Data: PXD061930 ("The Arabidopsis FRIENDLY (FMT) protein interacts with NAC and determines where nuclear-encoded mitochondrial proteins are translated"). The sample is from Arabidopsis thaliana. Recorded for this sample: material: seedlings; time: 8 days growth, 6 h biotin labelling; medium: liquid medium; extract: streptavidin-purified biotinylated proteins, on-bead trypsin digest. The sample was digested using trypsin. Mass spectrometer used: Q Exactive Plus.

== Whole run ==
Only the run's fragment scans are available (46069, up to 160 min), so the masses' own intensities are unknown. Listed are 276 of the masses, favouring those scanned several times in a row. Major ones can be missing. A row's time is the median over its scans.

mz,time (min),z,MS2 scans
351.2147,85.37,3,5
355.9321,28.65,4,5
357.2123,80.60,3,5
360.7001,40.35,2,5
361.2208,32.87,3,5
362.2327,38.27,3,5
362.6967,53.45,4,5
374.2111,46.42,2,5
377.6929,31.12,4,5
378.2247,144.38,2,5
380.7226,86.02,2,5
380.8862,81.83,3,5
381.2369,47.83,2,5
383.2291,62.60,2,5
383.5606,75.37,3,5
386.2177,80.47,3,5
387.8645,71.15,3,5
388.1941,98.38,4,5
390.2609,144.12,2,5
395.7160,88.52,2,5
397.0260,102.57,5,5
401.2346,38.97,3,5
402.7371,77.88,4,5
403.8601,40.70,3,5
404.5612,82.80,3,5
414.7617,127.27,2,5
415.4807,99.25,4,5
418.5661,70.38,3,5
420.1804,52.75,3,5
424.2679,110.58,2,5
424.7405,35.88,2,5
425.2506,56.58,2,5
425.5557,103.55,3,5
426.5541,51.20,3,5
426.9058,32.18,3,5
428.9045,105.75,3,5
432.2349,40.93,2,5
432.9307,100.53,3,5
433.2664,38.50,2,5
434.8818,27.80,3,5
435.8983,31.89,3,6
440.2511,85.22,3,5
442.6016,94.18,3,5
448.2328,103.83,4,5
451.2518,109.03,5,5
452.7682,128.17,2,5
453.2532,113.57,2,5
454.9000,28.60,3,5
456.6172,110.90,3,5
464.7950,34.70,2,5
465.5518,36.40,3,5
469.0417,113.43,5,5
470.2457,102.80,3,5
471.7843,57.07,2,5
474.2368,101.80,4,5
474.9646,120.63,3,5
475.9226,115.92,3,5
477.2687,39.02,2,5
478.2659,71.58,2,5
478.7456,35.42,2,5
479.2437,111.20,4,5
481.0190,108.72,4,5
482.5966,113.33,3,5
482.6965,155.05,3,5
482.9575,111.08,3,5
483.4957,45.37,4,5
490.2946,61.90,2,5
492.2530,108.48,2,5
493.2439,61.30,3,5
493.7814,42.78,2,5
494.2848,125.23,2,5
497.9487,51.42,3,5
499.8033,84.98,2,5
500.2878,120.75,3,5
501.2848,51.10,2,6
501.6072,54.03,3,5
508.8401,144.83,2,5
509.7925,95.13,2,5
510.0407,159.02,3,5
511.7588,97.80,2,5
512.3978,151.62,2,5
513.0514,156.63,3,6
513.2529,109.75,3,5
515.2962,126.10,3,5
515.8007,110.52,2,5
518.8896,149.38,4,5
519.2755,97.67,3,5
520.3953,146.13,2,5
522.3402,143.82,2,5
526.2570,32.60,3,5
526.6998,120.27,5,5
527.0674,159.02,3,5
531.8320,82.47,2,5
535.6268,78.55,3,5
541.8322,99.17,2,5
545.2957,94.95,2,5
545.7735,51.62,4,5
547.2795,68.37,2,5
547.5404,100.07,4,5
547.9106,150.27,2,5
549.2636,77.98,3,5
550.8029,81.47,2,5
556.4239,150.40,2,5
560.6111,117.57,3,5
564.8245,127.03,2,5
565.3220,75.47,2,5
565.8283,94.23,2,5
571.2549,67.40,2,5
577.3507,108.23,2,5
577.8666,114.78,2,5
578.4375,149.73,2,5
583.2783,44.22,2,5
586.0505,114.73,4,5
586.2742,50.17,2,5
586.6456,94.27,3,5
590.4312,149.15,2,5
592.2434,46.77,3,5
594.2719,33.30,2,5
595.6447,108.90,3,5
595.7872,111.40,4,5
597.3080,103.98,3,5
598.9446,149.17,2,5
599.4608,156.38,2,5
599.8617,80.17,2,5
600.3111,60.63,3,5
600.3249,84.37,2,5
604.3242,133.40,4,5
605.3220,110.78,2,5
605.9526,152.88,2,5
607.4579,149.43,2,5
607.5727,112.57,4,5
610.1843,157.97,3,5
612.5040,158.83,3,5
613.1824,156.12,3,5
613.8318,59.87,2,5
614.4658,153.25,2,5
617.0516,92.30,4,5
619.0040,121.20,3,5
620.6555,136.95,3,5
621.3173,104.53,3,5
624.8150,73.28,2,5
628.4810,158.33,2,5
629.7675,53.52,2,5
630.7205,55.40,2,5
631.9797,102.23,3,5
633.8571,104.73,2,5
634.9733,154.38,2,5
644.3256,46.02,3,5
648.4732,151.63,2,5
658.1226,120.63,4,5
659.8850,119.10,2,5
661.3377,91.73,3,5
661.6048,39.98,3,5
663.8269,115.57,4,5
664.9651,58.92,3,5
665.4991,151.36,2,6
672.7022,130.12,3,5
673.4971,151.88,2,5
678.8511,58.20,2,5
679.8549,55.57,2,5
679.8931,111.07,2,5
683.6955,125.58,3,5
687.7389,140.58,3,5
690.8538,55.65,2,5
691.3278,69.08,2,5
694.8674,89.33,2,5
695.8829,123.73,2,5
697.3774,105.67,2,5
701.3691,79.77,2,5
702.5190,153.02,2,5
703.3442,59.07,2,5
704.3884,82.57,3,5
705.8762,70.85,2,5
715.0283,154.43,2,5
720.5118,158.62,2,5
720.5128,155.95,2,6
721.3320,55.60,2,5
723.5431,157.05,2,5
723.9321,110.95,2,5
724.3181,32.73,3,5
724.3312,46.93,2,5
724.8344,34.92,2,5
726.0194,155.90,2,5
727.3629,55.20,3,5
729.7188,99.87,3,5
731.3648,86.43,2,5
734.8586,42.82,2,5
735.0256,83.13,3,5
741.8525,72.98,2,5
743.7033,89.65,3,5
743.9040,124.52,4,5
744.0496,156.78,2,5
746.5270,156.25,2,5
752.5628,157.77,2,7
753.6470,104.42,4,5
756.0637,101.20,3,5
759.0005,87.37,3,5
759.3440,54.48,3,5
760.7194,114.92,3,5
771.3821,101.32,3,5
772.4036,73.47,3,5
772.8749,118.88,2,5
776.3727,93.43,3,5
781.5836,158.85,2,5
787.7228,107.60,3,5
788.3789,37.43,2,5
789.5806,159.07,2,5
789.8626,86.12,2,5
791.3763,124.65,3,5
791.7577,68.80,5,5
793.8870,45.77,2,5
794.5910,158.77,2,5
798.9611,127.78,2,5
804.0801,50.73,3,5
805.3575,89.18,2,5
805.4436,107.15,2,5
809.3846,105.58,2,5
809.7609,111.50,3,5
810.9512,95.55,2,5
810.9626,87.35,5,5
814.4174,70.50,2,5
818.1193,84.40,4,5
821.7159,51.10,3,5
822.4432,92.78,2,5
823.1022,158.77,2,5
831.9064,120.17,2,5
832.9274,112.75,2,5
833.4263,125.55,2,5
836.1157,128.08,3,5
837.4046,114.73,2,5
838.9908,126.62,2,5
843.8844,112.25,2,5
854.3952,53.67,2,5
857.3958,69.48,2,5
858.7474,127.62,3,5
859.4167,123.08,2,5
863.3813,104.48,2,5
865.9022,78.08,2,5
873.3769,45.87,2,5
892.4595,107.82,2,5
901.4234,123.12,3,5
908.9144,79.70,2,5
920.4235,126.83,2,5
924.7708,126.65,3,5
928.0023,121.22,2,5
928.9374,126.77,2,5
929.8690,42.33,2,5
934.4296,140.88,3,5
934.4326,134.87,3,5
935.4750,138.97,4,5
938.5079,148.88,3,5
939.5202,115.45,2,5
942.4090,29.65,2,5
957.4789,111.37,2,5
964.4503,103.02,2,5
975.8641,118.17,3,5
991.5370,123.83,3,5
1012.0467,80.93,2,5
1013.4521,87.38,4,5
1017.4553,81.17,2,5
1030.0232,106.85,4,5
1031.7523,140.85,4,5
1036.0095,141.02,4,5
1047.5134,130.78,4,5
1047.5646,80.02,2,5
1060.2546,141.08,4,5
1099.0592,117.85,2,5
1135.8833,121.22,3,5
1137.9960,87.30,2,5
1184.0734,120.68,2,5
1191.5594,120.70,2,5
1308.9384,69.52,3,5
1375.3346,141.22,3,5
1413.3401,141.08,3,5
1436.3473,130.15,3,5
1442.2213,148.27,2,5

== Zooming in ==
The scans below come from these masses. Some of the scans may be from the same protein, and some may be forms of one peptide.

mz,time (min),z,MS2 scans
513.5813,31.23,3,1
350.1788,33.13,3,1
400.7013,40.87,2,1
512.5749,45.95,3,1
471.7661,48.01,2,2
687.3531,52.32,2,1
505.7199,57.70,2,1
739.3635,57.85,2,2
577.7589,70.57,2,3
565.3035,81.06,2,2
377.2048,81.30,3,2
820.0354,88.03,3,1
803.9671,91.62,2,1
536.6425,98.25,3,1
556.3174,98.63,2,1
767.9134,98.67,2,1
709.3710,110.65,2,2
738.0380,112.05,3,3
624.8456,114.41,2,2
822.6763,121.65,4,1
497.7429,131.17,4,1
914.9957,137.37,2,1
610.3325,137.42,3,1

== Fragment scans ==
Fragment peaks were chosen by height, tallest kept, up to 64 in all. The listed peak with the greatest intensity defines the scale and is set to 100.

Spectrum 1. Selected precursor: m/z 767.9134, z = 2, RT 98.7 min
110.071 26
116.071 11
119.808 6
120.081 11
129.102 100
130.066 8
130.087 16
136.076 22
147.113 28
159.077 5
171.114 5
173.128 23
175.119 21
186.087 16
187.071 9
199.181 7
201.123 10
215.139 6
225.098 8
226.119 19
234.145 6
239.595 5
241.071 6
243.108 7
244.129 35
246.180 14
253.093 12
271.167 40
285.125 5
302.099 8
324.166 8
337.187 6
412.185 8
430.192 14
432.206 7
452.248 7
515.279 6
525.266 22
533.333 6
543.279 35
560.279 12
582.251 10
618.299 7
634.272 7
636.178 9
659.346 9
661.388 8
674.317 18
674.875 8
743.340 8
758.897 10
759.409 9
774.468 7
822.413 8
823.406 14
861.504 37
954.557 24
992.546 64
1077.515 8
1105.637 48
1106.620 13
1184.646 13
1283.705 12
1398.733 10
Ion assignments: y1-H2O+ at 129.102, y9+ at 992.546, y10+ at 1105.637, y8+ at 861.504, b5+ at 543.279, y1+ at 147.113, b5-H2O+ at 525.266, b6+ at 674.317, y1-NH3+ at 130.087, y2+ at 246.180, b4+ at 430.192, parent-H2O++ at 758.897, parent-NH3++ at 759.409, b2+ at 187.071, b3+ at 302.099, y6+ at 661.388, b4-H2O+ at 412.185, y12++ at 674.875, b7-H2O+ at 743.340, y7+ at 774.468, a5+ at 515.279, y5+ at 533.333, a2+ at 159.077
Sequences that fit:
* DADKLMSLQSSLVK, 99%

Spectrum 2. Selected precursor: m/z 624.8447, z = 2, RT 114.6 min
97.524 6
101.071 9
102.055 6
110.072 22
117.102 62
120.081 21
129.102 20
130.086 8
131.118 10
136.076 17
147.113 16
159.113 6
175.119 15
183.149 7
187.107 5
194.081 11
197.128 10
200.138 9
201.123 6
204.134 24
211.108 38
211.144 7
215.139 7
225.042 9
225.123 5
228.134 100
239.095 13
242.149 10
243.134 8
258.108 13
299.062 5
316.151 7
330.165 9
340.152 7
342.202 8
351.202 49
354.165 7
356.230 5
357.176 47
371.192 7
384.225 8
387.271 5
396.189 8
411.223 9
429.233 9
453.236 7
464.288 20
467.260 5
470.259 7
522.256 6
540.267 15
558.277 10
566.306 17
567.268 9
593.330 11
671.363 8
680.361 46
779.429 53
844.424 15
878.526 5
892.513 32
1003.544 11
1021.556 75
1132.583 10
Ion assignments: b2+ at 228.134, y9+ at 1021.556, y7+ at 779.429, y3+ at 351.202, b3+ at 357.176, y6+ at 680.361, b2-NH3+ at 211.108, y8+ at 892.513, y2+ at 204.134, imm. F at 120.081, y4+ at 464.288, y1-H2O+ at 129.102, y10-H2O++ at 566.306, y1+ at 147.113, internal-QE at 258.108, y5+ at 593.330, y9-H2O+ at 1003.544, y10-NH3+ at 1132.583, internal-SEI at 330.165, imm. Q at 101.071, a2+ at 200.138, internal-EIVS at 429.233, internal-EI at 243.134, internal-EIV at 342.202, y1-NH3+ at 130.086, b4+ at 470.259, internal-QEI at 371.192, internal-EI-CO at 215.139, b3-NH3+ at 340.152, b4-NH3+ at 453.236, internal-VSE at 316.151, imm. E at 102.055, internal-EI-H2O at 225.123, y2-NH3+ at 187.107
Sequences that fit:
* VQEIVSEIFGK, 99%

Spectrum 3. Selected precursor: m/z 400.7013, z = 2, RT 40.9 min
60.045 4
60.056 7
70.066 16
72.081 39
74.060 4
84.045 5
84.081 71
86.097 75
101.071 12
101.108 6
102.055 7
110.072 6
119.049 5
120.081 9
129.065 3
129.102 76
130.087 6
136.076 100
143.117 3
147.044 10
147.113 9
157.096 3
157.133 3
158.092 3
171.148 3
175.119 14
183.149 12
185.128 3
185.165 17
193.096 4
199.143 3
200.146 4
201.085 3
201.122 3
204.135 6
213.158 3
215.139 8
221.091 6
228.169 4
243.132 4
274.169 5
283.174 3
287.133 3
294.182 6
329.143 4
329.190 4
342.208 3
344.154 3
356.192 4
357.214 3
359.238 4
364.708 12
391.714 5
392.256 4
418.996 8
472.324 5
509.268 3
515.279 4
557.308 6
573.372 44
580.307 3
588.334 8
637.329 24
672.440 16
Ion assignments: imm. Y at 136.076, y1-H2O+ at 129.102, imm. K-NH3 at 84.081, y6+ at 637.329, y1+ at 147.113, imm. F at 120.081, y2+ at 294.182, b2+ at 221.091, imm. K at 101.108, y1-NH3+ at 130.087, a2+ at 193.096, imm. T at 74.060, y5+ at 580.307, internal-GANT at 344.154, internal-ANT at 287.133, y4+ at 509.268
Sequences that fit:
* YGANTFK, 99%

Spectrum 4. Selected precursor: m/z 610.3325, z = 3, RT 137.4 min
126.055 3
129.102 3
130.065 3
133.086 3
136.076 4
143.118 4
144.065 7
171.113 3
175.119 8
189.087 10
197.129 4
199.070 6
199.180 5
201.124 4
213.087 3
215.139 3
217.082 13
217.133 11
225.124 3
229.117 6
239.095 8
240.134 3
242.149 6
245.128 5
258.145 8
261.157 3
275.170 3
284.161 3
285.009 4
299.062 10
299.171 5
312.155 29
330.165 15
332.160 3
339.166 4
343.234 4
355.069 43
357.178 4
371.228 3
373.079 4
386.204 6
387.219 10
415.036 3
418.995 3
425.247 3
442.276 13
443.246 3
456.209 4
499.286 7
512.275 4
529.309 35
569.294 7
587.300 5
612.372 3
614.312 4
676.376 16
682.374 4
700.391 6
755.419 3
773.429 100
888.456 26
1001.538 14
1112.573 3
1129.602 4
Ion assignments: y7+ at 773.429, y5+ at 529.309, b3-H2O+ at 312.155, y8+ at 888.456, y6+ at 676.376, b3+ at 330.165, y9+ at 1001.538, b2+ at 217.082, y4+ at 442.276, internal-PF-CO at 217.133, a2+ at 189.087, y7++ at 387.219, y1+ at 175.119, internal-LSG at 258.145, b6-H2O+ at 569.294, internal-SGLQ at 386.204, b2-H2O+ at 199.070, internal-LQ at 242.149, b7+ at 700.391, internal-ID at 229.117, internal-GLQ at 299.171, internal-PF at 245.128, b6+ at 587.300, internal-QID at 357.178, y10+ at 1129.602, internal-TI-H2O at 197.129, b7-H2O+ at 682.374, b5-H2O+ at 512.275, internal-LS at 201.124, internal-GL-CO at 143.118, internal-LSG-H2O at 240.134, b4+ at 443.246, internal-GL at 171.113, y7-H2O+ at 755.419, internal-ILSG at 371.228, internal-PFS at 332.160, y10-NH3+ at 1112.573, internal-DP at 213.087, internal-TI at 215.139
Sequences that fit:
* DTILSGLQIDPFSGPLR, 99%

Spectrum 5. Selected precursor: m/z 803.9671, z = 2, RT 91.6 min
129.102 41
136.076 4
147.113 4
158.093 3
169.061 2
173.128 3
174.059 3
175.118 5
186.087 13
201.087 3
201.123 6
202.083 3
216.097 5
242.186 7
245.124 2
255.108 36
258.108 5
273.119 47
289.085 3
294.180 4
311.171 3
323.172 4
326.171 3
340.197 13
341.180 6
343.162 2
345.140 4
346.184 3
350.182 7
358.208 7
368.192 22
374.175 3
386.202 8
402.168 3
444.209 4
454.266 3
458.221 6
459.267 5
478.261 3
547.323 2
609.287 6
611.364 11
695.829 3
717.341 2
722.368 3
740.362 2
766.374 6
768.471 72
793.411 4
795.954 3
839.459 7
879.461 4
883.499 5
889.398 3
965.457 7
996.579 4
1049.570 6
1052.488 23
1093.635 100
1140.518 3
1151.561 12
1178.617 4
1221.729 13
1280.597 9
Ion assignments: y10+ at 1093.635, y7+ at 768.471, b3+ at 273.119, b3-H2O+ at 255.108, b4-H2O+ at 368.192, b2+ at 186.087, y11+ at 1221.729, y11++ at 611.364, b4+ at 386.202, internal-IK at 242.186, a4+ at 358.208, b8+ at 839.459, y8+ at 883.499, y1+ at 175.118, y4+ at 459.267, y9+ at 996.579, internal-PLD at 326.171, internal-KPLD at 454.266, y3+ at 346.184, internal-NS at 202.083, a2+ at 158.093, a3+ at 245.124, b2-NH3+ at 169.061, y10++ at 547.323
Sequences that fit:
* ANSIKPLDPIVLGNR, 99%
Probably mixed in: ISQEVSGDALGEEFK, charge 2, m/z 804.89; its peaks: y1+ at 147.113, b2+ at 201.123, y2+ at 294.180, b4+ at 458.221, y5+ at 609.287, y6+ at 722.368, y7+ at 793.411, y9+ at 965.457, y10+ at 1052.488, y11+ at 1151.561, y12+ at 1280.597

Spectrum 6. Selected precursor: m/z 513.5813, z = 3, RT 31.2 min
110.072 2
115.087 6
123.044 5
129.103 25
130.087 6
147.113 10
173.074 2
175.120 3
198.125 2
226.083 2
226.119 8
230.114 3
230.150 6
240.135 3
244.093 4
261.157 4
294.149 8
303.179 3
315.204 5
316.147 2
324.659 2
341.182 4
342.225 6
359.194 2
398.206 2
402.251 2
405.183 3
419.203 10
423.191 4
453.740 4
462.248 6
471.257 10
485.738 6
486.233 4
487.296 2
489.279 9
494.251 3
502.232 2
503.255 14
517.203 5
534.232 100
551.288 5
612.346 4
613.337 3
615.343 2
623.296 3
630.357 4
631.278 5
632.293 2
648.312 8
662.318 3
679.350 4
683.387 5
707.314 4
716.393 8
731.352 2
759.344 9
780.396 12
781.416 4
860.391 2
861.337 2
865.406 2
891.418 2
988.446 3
Ion assignments: b4+ at 534.232, y1-H2O+ at 129.103, y8++ at 503.255, y6+ at 780.396, b3+ at 419.203, y1+ at 147.113, y8-CH4SO++ at 471.257, b6+ at 759.344, internal-PQ at 226.119, y6-CH4SO+ at 716.393, y2+ at 294.149, y2-CH4SO+ at 230.150, y1-NH3+ at 130.087, b4-NH3+ at 517.203, y4+ at 551.288, b5+ at 631.278, y5+ at 679.350, y3+ at 423.191, b10++ at 623.296, y8-H2O++ at 494.251, internal-QT at 230.114, b8+ at 988.446, y5-NH3+ at 662.318, y3-H2O+ at 405.183, y7-NH3+ at 891.418, y5-CH4SO+ at 615.343, y3-CH4SO+ at 359.194, b5++ at 316.147, a6+ at 731.352, b7+ at 860.391, internal-PQ-CO at 198.125
Sequences that fit:
* RFDDPQTQKEM(ox)K, 99%

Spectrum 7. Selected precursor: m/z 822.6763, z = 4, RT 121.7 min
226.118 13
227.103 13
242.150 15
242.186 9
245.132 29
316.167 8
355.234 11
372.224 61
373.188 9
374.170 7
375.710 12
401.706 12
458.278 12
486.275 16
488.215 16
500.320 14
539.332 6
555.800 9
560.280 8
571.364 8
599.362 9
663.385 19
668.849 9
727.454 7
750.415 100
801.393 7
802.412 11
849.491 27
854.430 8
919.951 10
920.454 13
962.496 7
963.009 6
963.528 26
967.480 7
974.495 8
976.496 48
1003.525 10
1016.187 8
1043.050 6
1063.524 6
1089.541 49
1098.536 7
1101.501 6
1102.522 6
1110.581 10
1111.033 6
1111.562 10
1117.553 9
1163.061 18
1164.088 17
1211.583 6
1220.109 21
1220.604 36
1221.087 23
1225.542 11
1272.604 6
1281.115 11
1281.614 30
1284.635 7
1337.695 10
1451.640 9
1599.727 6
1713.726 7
Ion assignments: y6+ at 750.415, y3+ at 372.224, b20++ at 1089.541, b18++ at 976.496, b22++ 13C at 1220.604, y22++ 13C at 1281.614, b2+ at 245.132, y7+ at 849.491, y8+ at 963.528, b22++ at 1220.109, y5+ at 663.385, b21++ at 1163.061, b5+ at 486.275, internal-PEFN at 488.215, y4-NH3++ at 242.150, y4+ at 500.320, internal-PQ at 226.118, b17++ 13C at 920.454, internal-PE at 227.103, a5+ at 458.278, y6++ at 375.710, y22++ at 1281.115, internal-LAGL at 355.234, b17++ at 919.951, y9+ at 1110.581, y11++ at 668.849, b4+ at 373.188, b6+ at 599.362, y19++ at 1117.553, y9++ at 555.800, internal-LK at 242.186, b3+ at 316.167, a6+ at 571.364, b18-H2O++ at 967.480, b12+ at 1284.635, internal-PEF at 374.170, b7+ at 727.454, y22-NH3++ at 1272.604, b22-NH3++ at 1211.583
Sequences that fit:
* MLAGLLKPDDTEGPDREIPEFNVSYKPQK, 90%

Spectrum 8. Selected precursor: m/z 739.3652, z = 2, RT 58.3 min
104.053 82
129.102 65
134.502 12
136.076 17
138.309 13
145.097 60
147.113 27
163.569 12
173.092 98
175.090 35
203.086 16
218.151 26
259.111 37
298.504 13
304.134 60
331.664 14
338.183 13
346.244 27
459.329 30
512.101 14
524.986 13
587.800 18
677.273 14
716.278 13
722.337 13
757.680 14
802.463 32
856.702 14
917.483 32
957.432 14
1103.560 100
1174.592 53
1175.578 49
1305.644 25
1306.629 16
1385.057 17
Ion assignments: y10+ at 1103.560, b2+ at 173.092, imm. M at 104.053, y1-H2O+ at 129.102, b3+ at 304.134, a2+ at 145.097, y11+ at 1174.592, internal-AM-CO at 175.090, y7+ at 802.463, y8+ at 917.483, y4+ at 459.329, y3+ at 346.244, y1+ at 147.113, y2+ at 218.151, y12+ at 1305.644, y11++ at 587.800, internal-AM at 203.086
Sequences that fit:
* TAMAGEDVEDIKAK, 99%

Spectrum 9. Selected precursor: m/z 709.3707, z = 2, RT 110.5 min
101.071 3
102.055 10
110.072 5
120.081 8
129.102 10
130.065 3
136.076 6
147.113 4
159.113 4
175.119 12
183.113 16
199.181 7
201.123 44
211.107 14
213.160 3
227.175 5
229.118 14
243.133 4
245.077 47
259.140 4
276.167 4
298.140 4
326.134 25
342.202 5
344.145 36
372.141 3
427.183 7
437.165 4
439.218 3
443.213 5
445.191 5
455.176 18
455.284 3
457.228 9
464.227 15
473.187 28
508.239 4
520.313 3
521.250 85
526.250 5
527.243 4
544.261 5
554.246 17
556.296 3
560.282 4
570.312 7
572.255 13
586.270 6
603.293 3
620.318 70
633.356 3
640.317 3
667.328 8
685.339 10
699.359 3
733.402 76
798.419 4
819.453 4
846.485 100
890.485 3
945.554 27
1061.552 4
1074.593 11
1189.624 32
Ion assignments: y8+ at 846.485, y5+ at 521.250, y7+ at 733.402, y6+ at 620.318, internal-DE at 245.077, a2+ at 201.123, b3+ at 344.145, y11+ at 1189.624, b4+ at 473.187, y9+ at 945.554, b3-H2O+ at 326.134, b4-H2O+ at 455.176, b5-H2O+ at 554.246, y4+ at 464.227, b2-H2O+ at 211.107, b2+ at 229.118, b5+ at 572.255, y1+ at 175.119, y10+ at 1074.593, a1+ at 102.055, b6+ at 685.339, internal-DEVL at 457.228, b6-H2O+ at 667.328, internal-LL-CO at 199.181, a5+ at 544.261, internal-VDEV at 443.213, a4+ at 445.191, internal-LL at 227.175, internal-EVL at 342.202, y2+ at 276.167, y2-NH3+ at 259.140, b7+ at 798.419, y6-NH3+ at 603.293, internal-VL at 213.160, internal-EVLL at 455.284
Sequences that fit:
* EVDEVLLVGGMTR, 99%

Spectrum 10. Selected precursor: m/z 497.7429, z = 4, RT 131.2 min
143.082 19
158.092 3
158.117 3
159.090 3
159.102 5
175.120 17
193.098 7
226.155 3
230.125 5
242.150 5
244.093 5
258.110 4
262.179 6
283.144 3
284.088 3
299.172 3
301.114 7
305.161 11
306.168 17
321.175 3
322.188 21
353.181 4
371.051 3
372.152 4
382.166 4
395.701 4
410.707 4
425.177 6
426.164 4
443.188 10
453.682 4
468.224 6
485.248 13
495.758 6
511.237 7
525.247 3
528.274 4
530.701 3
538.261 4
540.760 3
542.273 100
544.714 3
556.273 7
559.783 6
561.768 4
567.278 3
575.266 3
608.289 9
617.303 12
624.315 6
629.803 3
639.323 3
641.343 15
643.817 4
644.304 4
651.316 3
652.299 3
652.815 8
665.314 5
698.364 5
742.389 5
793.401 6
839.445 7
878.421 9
Ion assignments: no assignments
Sequences that fit: not identified

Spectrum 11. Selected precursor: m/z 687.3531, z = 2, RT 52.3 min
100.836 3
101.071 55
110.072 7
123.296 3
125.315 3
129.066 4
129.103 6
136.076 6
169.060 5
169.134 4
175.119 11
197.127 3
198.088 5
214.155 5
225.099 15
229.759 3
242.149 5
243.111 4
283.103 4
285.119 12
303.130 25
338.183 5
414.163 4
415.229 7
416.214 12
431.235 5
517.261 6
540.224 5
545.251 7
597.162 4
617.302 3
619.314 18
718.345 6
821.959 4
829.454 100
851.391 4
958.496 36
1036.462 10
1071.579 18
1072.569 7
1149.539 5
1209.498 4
Ion assignments: y7+ at 829.454, imm. Q at 101.071, y8+ at 958.496, b3+ at 303.130, y9+ at 1071.579, y5+ at 619.314, b4+ at 416.214, b3-H2O+ at 285.119, y1+ at 175.119, b5+ at 545.251, y7++ at 415.229, a5+ at 517.261, internal-QI-CO at 214.155, internal-QI at 242.149, y3+ at 431.235
Sequences that fit:
* SSQIEPISTQQR, 99%

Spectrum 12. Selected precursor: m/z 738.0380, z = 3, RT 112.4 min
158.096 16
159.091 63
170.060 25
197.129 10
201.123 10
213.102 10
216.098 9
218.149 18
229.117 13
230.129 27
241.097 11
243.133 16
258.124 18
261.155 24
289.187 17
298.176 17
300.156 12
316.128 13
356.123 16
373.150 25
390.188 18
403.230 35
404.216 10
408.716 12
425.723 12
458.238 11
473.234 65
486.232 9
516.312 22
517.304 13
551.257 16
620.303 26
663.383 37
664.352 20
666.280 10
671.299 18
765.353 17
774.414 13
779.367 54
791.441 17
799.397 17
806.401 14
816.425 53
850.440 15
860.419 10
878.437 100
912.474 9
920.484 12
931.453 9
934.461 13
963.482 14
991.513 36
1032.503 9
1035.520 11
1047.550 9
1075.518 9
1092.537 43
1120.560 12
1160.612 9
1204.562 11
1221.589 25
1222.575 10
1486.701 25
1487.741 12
Ion assignments: no assignments
Sequences that fit: unknown

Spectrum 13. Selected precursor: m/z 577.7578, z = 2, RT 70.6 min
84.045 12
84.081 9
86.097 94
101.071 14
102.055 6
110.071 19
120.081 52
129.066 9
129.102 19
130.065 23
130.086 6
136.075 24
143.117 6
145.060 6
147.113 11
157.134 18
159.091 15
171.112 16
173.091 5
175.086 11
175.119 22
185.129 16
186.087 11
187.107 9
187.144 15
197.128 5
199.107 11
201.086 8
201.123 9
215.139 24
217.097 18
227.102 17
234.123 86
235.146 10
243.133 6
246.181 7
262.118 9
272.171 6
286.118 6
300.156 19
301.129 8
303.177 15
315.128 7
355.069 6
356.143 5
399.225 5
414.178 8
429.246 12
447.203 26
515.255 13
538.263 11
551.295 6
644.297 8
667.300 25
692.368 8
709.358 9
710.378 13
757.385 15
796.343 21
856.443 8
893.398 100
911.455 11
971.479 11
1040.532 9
Ion assignments: y7+ at 893.398, a2+ at 234.123, imm. F at 120.081, y7++ at 447.203, y5+ at 667.300, imm. Y at 136.075, y1+ at 175.119, y6+ at 796.343, imm. E-H2O at 84.045, y4+ at 538.263, b2+ at 262.118, imm. E at 102.055, internal-PEE at 356.143
Sequences that fit:
* NFPEEYAER, 99%

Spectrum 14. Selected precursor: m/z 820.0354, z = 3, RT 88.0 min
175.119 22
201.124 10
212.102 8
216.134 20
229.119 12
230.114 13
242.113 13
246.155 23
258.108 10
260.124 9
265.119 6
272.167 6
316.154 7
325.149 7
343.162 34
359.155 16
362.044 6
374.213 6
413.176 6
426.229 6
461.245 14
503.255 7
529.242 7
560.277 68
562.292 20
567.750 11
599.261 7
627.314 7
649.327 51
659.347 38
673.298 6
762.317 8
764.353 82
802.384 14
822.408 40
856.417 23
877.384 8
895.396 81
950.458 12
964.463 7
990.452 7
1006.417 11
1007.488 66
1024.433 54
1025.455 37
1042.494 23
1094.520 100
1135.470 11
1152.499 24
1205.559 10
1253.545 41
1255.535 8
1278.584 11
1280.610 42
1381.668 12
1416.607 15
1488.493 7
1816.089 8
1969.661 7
Ion assignments: y7+ at 764.353, y8+ at 895.396, y9+ at 1024.433, y6+ at 649.327, y11+ at 1253.545, y10+ at 1152.499, y2+ at 246.155, b9+ at 1042.494, b8+ at 856.417, y1+ at 175.119, internal-SK at 216.134, y5+ at 562.292, internal-TQE at 359.155, y12+ at 1416.607, y4+ at 461.245, internal-TQ at 230.114, b2+ at 229.119, y10-NH3+ at 1135.470, y10-H2O++ at 567.750, y9-H2O+ at 1006.417, internal-QE at 258.108, b10+ at 1205.559, a2+ at 201.124, y8-H2O+ at 877.384, internal-PN at 212.102, internal-PNSNWY at 762.317, b3+ at 316.154, internal-PNSNW at 599.261, internal-PNSN at 413.176, internal-YT at 265.119, y3+ at 374.213
Sequences that fit:
* IDSKPNSNWYTQEMDSTSQAR, 99%

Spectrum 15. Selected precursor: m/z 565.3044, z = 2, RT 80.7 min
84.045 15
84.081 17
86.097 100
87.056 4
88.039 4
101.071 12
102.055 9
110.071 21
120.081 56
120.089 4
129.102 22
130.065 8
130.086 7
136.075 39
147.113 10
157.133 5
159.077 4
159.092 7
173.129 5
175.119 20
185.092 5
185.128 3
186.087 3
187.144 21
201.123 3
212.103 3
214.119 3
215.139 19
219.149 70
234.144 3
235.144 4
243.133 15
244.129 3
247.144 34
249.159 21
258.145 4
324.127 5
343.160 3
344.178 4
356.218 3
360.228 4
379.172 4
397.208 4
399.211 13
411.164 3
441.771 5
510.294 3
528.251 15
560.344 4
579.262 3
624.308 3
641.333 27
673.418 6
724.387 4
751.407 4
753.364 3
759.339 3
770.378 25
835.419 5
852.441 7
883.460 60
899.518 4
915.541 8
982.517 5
Ion assignments: imm. L/I at 86.097, a2+ at 219.149, y7+ at 883.460, imm. F at 120.081, b2+ at 247.144, y5+ at 641.333, y6+ at 770.378, imm. H at 110.071, y1+ at 175.119, internal-LE-CO at 215.139, imm. E-H2O at 84.045, internal-LE at 243.133, y4+ at 528.251, y3+ at 399.211, imm. E at 102.055, b3+ at 360.228, internal-LEL at 356.218, y5-NH3+ at 624.308
Sequences that fit:
* FVLELESHR, 99%

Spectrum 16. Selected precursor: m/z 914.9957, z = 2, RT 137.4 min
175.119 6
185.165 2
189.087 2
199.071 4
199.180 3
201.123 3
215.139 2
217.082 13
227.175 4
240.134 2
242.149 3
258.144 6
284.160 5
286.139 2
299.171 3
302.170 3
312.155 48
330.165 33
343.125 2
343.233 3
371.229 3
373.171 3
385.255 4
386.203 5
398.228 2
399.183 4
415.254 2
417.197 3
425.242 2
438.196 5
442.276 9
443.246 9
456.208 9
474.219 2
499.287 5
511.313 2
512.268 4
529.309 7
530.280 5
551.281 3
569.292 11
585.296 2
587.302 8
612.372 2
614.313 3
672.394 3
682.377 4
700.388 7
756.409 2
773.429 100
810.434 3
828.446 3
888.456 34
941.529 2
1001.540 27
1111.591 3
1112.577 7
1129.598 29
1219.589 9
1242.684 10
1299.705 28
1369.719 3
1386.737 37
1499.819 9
Same neutral mass as scan 4, at another charge and at about the same time. Recurring here: scan 4's b7+, y1+, y4+, y5+, y7+, y8+, y9+ and y10+.
Ion assignments: y7+ at 773.429, b3-H2O+ at 312.155, y13+ at 1386.737, y8+ at 888.456, b3+ at 330.165, y10+ at 1129.598, y12+ at 1299.705, y9+ at 1001.540, b2+ at 217.082, b6-H2O+ at 569.292, y11+ at 1242.684, b4+ at 443.246, y4+ at 442.276, y14+ at 1499.819, b6+ at 587.302, y5+ at 529.309, b7+ at 700.388, y10-NH3+ at 1112.577, internal-LSG at 258.144, y1+ at 175.119, b5+ at 530.280, internal-SGLQ at 386.203, b2-H2O+ at 199.071, b7-H2O+ at 682.377, b5-H2O+ at 512.268, y3+ at 385.255, internal-IL at 227.175, internal-LS at 201.123, a3+ at 302.170, y10-H2O+ at 1111.591, internal-ILSG at 371.229, b8+ at 828.446, b8-H2O+ at 810.434, internal-IL-CO at 199.180, internal-LQ at 242.149, internal-GLQ at 299.171, a7+ at 672.394, internal-TI at 215.139, a2+ at 189.087, b4-H2O+ at 425.242, y7-NH3+ at 756.409, internal-LSG-H2O at 240.134, a4+ at 415.254, b9+ at 941.529
Sequences that fit:
* DTILSGLQIDPFSGPLR, 99%

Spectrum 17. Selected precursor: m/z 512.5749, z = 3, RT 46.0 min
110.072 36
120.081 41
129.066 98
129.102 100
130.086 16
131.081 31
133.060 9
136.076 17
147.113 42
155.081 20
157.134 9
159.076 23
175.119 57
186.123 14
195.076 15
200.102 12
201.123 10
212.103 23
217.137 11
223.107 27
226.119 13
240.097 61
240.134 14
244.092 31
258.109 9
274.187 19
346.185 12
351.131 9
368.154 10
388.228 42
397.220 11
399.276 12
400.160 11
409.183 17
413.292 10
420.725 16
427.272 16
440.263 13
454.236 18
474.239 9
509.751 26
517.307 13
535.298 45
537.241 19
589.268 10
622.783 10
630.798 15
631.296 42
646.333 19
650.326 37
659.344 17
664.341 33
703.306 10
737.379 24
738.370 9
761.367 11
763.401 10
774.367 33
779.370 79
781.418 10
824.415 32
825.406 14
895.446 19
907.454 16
Ion assignments: y6+ at 779.370, b2-H2O+ at 240.097, y1+ at 175.119, y4+ at 535.298, y10-NH3++ at 631.296, y3+ at 388.228, imm. F at 120.081, y5+ at 664.341, y8-NH3++ at 509.751, y5-H2O+ at 646.333, y2+ at 274.187, y7++ at 454.236, y7+ at 907.454, y10-H2O++ at 630.798, b3-H2O+ at 368.154, b2+ at 258.109
Sequences that fit:
* EQQDQKDEFNVR, 99%

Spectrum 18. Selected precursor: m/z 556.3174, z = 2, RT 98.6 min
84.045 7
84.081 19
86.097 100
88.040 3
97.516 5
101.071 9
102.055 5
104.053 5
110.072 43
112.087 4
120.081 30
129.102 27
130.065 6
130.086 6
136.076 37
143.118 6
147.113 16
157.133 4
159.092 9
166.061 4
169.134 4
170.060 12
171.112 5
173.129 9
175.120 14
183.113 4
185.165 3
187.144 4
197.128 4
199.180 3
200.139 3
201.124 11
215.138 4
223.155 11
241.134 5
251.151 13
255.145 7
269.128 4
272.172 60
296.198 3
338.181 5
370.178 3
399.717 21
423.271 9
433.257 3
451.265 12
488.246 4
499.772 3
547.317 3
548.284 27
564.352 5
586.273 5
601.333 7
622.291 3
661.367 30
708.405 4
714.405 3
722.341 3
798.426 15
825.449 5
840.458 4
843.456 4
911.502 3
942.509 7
Ion assignments: imm. L/I at 86.097, y2+ at 272.172, imm. H at 110.072, imm. F at 120.081, y5+ at 661.367, y4+ at 548.284, y6++ at 399.717, y6+ at 798.426, y1+ at 175.120, internal-LH at 251.151, b4+ at 451.265, internal-LH-CO at 223.155, b2+ at 201.124, a4+ at 423.271, a2+ at 173.129, imm. E-H2O at 84.045, y2-NH3+ at 255.145, imm. E at 102.055, internal-SLH at 338.181, b5+ at 564.352, imm. R-NH3 at 112.087, b7+ at 840.458, b2-H2O+ at 183.113, y8++ at 499.772, parent-H2O++ at 547.317, y7+ at 911.502, b3-H2O+ at 296.198, b4-H2O+ at 433.257
Sequences that fit:
* LSLHIFEPR, 99%

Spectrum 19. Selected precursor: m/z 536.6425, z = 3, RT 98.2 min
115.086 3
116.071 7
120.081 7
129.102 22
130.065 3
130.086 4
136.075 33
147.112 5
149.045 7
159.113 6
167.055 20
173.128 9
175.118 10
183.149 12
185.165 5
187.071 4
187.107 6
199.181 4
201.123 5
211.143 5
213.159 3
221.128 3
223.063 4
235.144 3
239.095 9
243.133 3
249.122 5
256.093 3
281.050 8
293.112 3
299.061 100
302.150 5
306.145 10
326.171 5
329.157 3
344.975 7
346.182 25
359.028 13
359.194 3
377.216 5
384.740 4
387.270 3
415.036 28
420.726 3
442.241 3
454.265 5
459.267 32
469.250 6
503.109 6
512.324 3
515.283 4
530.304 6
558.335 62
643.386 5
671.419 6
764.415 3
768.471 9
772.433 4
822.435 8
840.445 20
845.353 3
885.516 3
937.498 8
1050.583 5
Relative to scan 5, the neutral mass is about 0.99 Da heavier. The peaks in common include scan 5's y1+, y3+, y4+ and y7+. Shifted by that mass: that scan's b2+ to 187.071, b8+ to 840.445.
Ion assignments: y5+ at 558.335, y4+ at 459.267, y3+ at 346.182, b8+ at 840.445, y1+ at 175.118, y7+ at 768.471, b8-H2O+ at 822.435, b9+ at 937.498, b9++ at 469.250, y6+ at 671.419, b10+ at 1050.583, internal-PLD at 326.171, internal-KPLD at 454.265, b2+ at 187.071, y7++ at 384.740, b5+ at 515.283, y4-NH3+ at 442.241, y3-NH3+ at 329.157, b3-H2O+ at 256.093, b8++ at 420.726
Sequences that fit:
* AN(deam)SIKPLDPIVLGNR, 98%

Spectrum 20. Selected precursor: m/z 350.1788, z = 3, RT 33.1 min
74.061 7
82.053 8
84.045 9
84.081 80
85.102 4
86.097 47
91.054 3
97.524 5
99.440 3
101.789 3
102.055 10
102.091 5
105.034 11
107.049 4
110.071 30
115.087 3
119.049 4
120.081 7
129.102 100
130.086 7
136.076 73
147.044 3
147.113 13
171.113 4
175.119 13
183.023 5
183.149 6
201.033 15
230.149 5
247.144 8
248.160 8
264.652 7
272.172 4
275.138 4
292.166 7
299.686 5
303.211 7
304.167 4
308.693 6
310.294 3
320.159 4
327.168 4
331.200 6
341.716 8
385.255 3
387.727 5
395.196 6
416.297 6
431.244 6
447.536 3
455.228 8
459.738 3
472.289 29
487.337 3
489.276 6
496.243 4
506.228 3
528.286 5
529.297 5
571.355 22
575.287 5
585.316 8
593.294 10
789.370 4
Ion assignments: y1-H2O+ at 129.102, imm. K-NH3 at 84.081, imm. Y at 136.076, y1+ at 147.113, y5+ at 593.294, b3+ at 455.228, y2+ at 248.160, b2+ at 292.166, y1++ at 74.061, y1-NH3+ at 130.086, y3+ at 395.196, y3-CH4SO+ at 331.200, y5-H2O+ at 575.287, y5-CH4SO+ at 529.297, y2-H2O+ at 230.149, y4+ at 496.243, b2-NH3+ at 275.138, b5++ at 327.168
Sequences that fit:
* YKYPTM(ox)TK picked at isotope +1, 99%

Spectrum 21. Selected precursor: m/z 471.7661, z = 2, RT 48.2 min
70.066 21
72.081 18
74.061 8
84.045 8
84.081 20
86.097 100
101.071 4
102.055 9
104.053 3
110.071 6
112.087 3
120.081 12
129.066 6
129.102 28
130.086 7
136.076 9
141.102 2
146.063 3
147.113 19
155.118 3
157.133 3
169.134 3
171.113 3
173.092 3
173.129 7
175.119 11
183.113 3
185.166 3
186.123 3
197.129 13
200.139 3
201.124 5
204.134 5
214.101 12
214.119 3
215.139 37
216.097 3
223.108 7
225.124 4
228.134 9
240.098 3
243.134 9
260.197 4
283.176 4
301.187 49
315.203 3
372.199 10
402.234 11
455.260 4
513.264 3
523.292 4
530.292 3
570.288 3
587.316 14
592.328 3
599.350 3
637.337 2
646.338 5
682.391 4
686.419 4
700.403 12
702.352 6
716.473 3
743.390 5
Ion assignments: imm. L/I at 86.097, y3+ at 301.187, a2+ at 215.139, y1-H2O+ at 129.102, imm. P at 70.066, imm. K-NH3 at 84.081, y1+ at 147.113, y6+ at 587.316, y7+ at 700.403, y4+ at 402.234, a1+ at 102.055, y5-H2O++ at 228.134, b2+ at 243.134, imm. E-H2O at 84.045, imm. T at 74.061, y1-NH3+ at 130.086, y2+ at 204.134, b2-H2O+ at 225.124, y7-H2O+ at 682.391, y3-H2O+ at 283.176, y5-H2O+ at 455.260, b5-H2O+ at 523.292, y6-NH3+ at 570.288, internal-AT at 173.092, y2-H2O+ at 186.123
Sequences that fit:
* EILNATPGK, 99%

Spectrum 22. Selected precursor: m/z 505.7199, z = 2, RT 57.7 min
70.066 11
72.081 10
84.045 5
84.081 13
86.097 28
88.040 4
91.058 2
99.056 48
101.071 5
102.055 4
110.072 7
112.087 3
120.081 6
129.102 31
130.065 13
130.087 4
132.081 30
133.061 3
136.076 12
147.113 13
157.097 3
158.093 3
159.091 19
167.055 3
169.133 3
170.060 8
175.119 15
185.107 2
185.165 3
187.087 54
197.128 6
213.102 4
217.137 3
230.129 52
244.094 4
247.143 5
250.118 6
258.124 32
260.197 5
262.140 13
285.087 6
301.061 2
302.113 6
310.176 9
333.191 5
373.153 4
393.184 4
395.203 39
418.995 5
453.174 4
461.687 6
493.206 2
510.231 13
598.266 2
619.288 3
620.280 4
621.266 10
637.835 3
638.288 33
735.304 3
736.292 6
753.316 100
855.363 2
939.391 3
Ion assignments: y6+ at 753.316, a2+ at 230.129, y3+ at 395.203, y5+ at 638.288, b2+ at 258.124, imm. W at 159.091, y1+ at 175.119, y4+ at 510.231, imm. Y at 136.076, y5-NH3+ at 621.266, y7-NH3++ at 461.687, y6-NH3+ at 736.292, internal-WD at 302.113, imm. Q-NH3 at 84.045, imm. Q at 101.071, internal-DQ at 244.094, imm. D at 88.040, y5-H2O+ at 620.280, b3+ at 373.153, y6-H2O+ at 735.304, y7+ at 939.391, imm. R-NH3 at 112.087, y1-NH3+ at 158.093, y4-NH3+ at 493.206
Sequences that fit:
* AWDQDGYR, 99%

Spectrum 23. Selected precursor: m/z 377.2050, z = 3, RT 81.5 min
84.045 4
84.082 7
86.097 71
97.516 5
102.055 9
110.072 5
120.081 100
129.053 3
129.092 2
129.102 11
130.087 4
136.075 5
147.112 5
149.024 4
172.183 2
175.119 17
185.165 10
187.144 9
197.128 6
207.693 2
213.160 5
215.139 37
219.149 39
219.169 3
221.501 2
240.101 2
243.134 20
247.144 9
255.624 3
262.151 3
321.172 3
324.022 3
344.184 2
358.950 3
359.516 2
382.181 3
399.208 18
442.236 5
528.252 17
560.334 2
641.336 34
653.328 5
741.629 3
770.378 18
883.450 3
The same neutral mass as scan 15, in a different charge state. Shared peaks include that scan's b2+, y1+, y3+, y4+, y5+ and y6+.
Ion assignments: imm. F at 120.081, imm. L/I at 86.097, a2+ at 219.149, internal-LE-CO at 215.139, y5+ at 641.336, internal-LE at 243.134, y3+ at 399.208, y6+ at 770.378, y1+ at 175.119, y4+ at 528.252, internal-VL-CO at 185.165, b2+ at 247.144, imm. E at 102.055, internal-VL at 213.160, y7++ at 442.236, imm. H at 110.072, imm. E-H2O at 84.045, y4-H2O++ at 255.624, y3-NH3+ at 382.181, y5++ at 321.172
Sequences that fit:
* FVLELESHR, 99%

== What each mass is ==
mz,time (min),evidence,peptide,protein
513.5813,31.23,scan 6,RFDDPQTQKEM(ox)K,HSP70-9
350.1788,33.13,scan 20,YKYPTM(ox)TK picked at isotope +1,ABCE2
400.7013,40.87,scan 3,YGANTFK,ABCE2
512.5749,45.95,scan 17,EQQDQKDEFNVR,Endoglucanase (A0A7G2DYX9)
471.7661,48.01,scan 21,EILNATPGK,Endoglucanase (A0A7G2DYX9)
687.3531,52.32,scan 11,SSQIEPISTQQR,ABCI7
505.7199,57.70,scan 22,AWDQDGYR,IAP1
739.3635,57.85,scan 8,TAMAGEDVEDIKAK,HSP70-9
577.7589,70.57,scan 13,NFPEEYAER,IAP1
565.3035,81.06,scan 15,FVLELESHR,IAP1
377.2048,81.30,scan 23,FVLELESHR,IAP1
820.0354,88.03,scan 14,IDSKPNSNWYTQEMDSTSQAR,XTH24
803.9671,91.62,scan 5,ANSIKPLDPIVLGNR,IAP1
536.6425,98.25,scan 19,AN(deam)SIKPLDPIVLGNR,IAP1
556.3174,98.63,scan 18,LSLHIFEPR,IAP1
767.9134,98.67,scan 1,DADKLMSLQSSLVK,IAP1
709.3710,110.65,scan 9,EVDEVLLVGGMTR,HSP70-9 (or a close relative)
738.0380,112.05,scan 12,unknown,-
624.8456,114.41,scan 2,VQEIVSEIFGK,HSP70-9
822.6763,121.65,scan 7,MLAGLLKPDDTEGPDREIPEFNVSYKPQK,ABCE2
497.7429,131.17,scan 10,unknown,-
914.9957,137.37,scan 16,DTILSGLQIDPFSGPLR,IAP1
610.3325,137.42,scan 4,DTILSGLQIDPFSGPLR,IAP1

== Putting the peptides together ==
- Scans 1, 4, 5, 13, 15, 16, 18, 19, 22 and 23: 7 peptides of Zinc finger (C3HC4-type RING finger) family protein (IAP1, F4ICB5). These scans cover residues 65-79, 118-131, 151-167, 257-265, 294-302, 349-357 and 364-371 of its 491 residues.
- Scans 2, 6, 8 and 9: 4 peptides of Heat shock 70 kDa protein 9, mitochondrial (HSP70-9, Q8GUM2). These scans cover residues 126-137, 377-389, 393-403 and 618-631 of its 682 residues. 1 of the peptides could also come from a close relative.
- Scans 3, 7 and 20: 3 peptides of ABC transporter E family member 2 (ABCE2, Q8LPJ4). These scans cover residues 87-93, 350-357 and 393-421 of its 605 residues.
- Scans 17 and 21: 2 peptides of Endoglucanase (AT9943_LOCUS2033, A0A7G2DYX9). These scans cover residues 483-494 and 514-522 of its 2127 residues.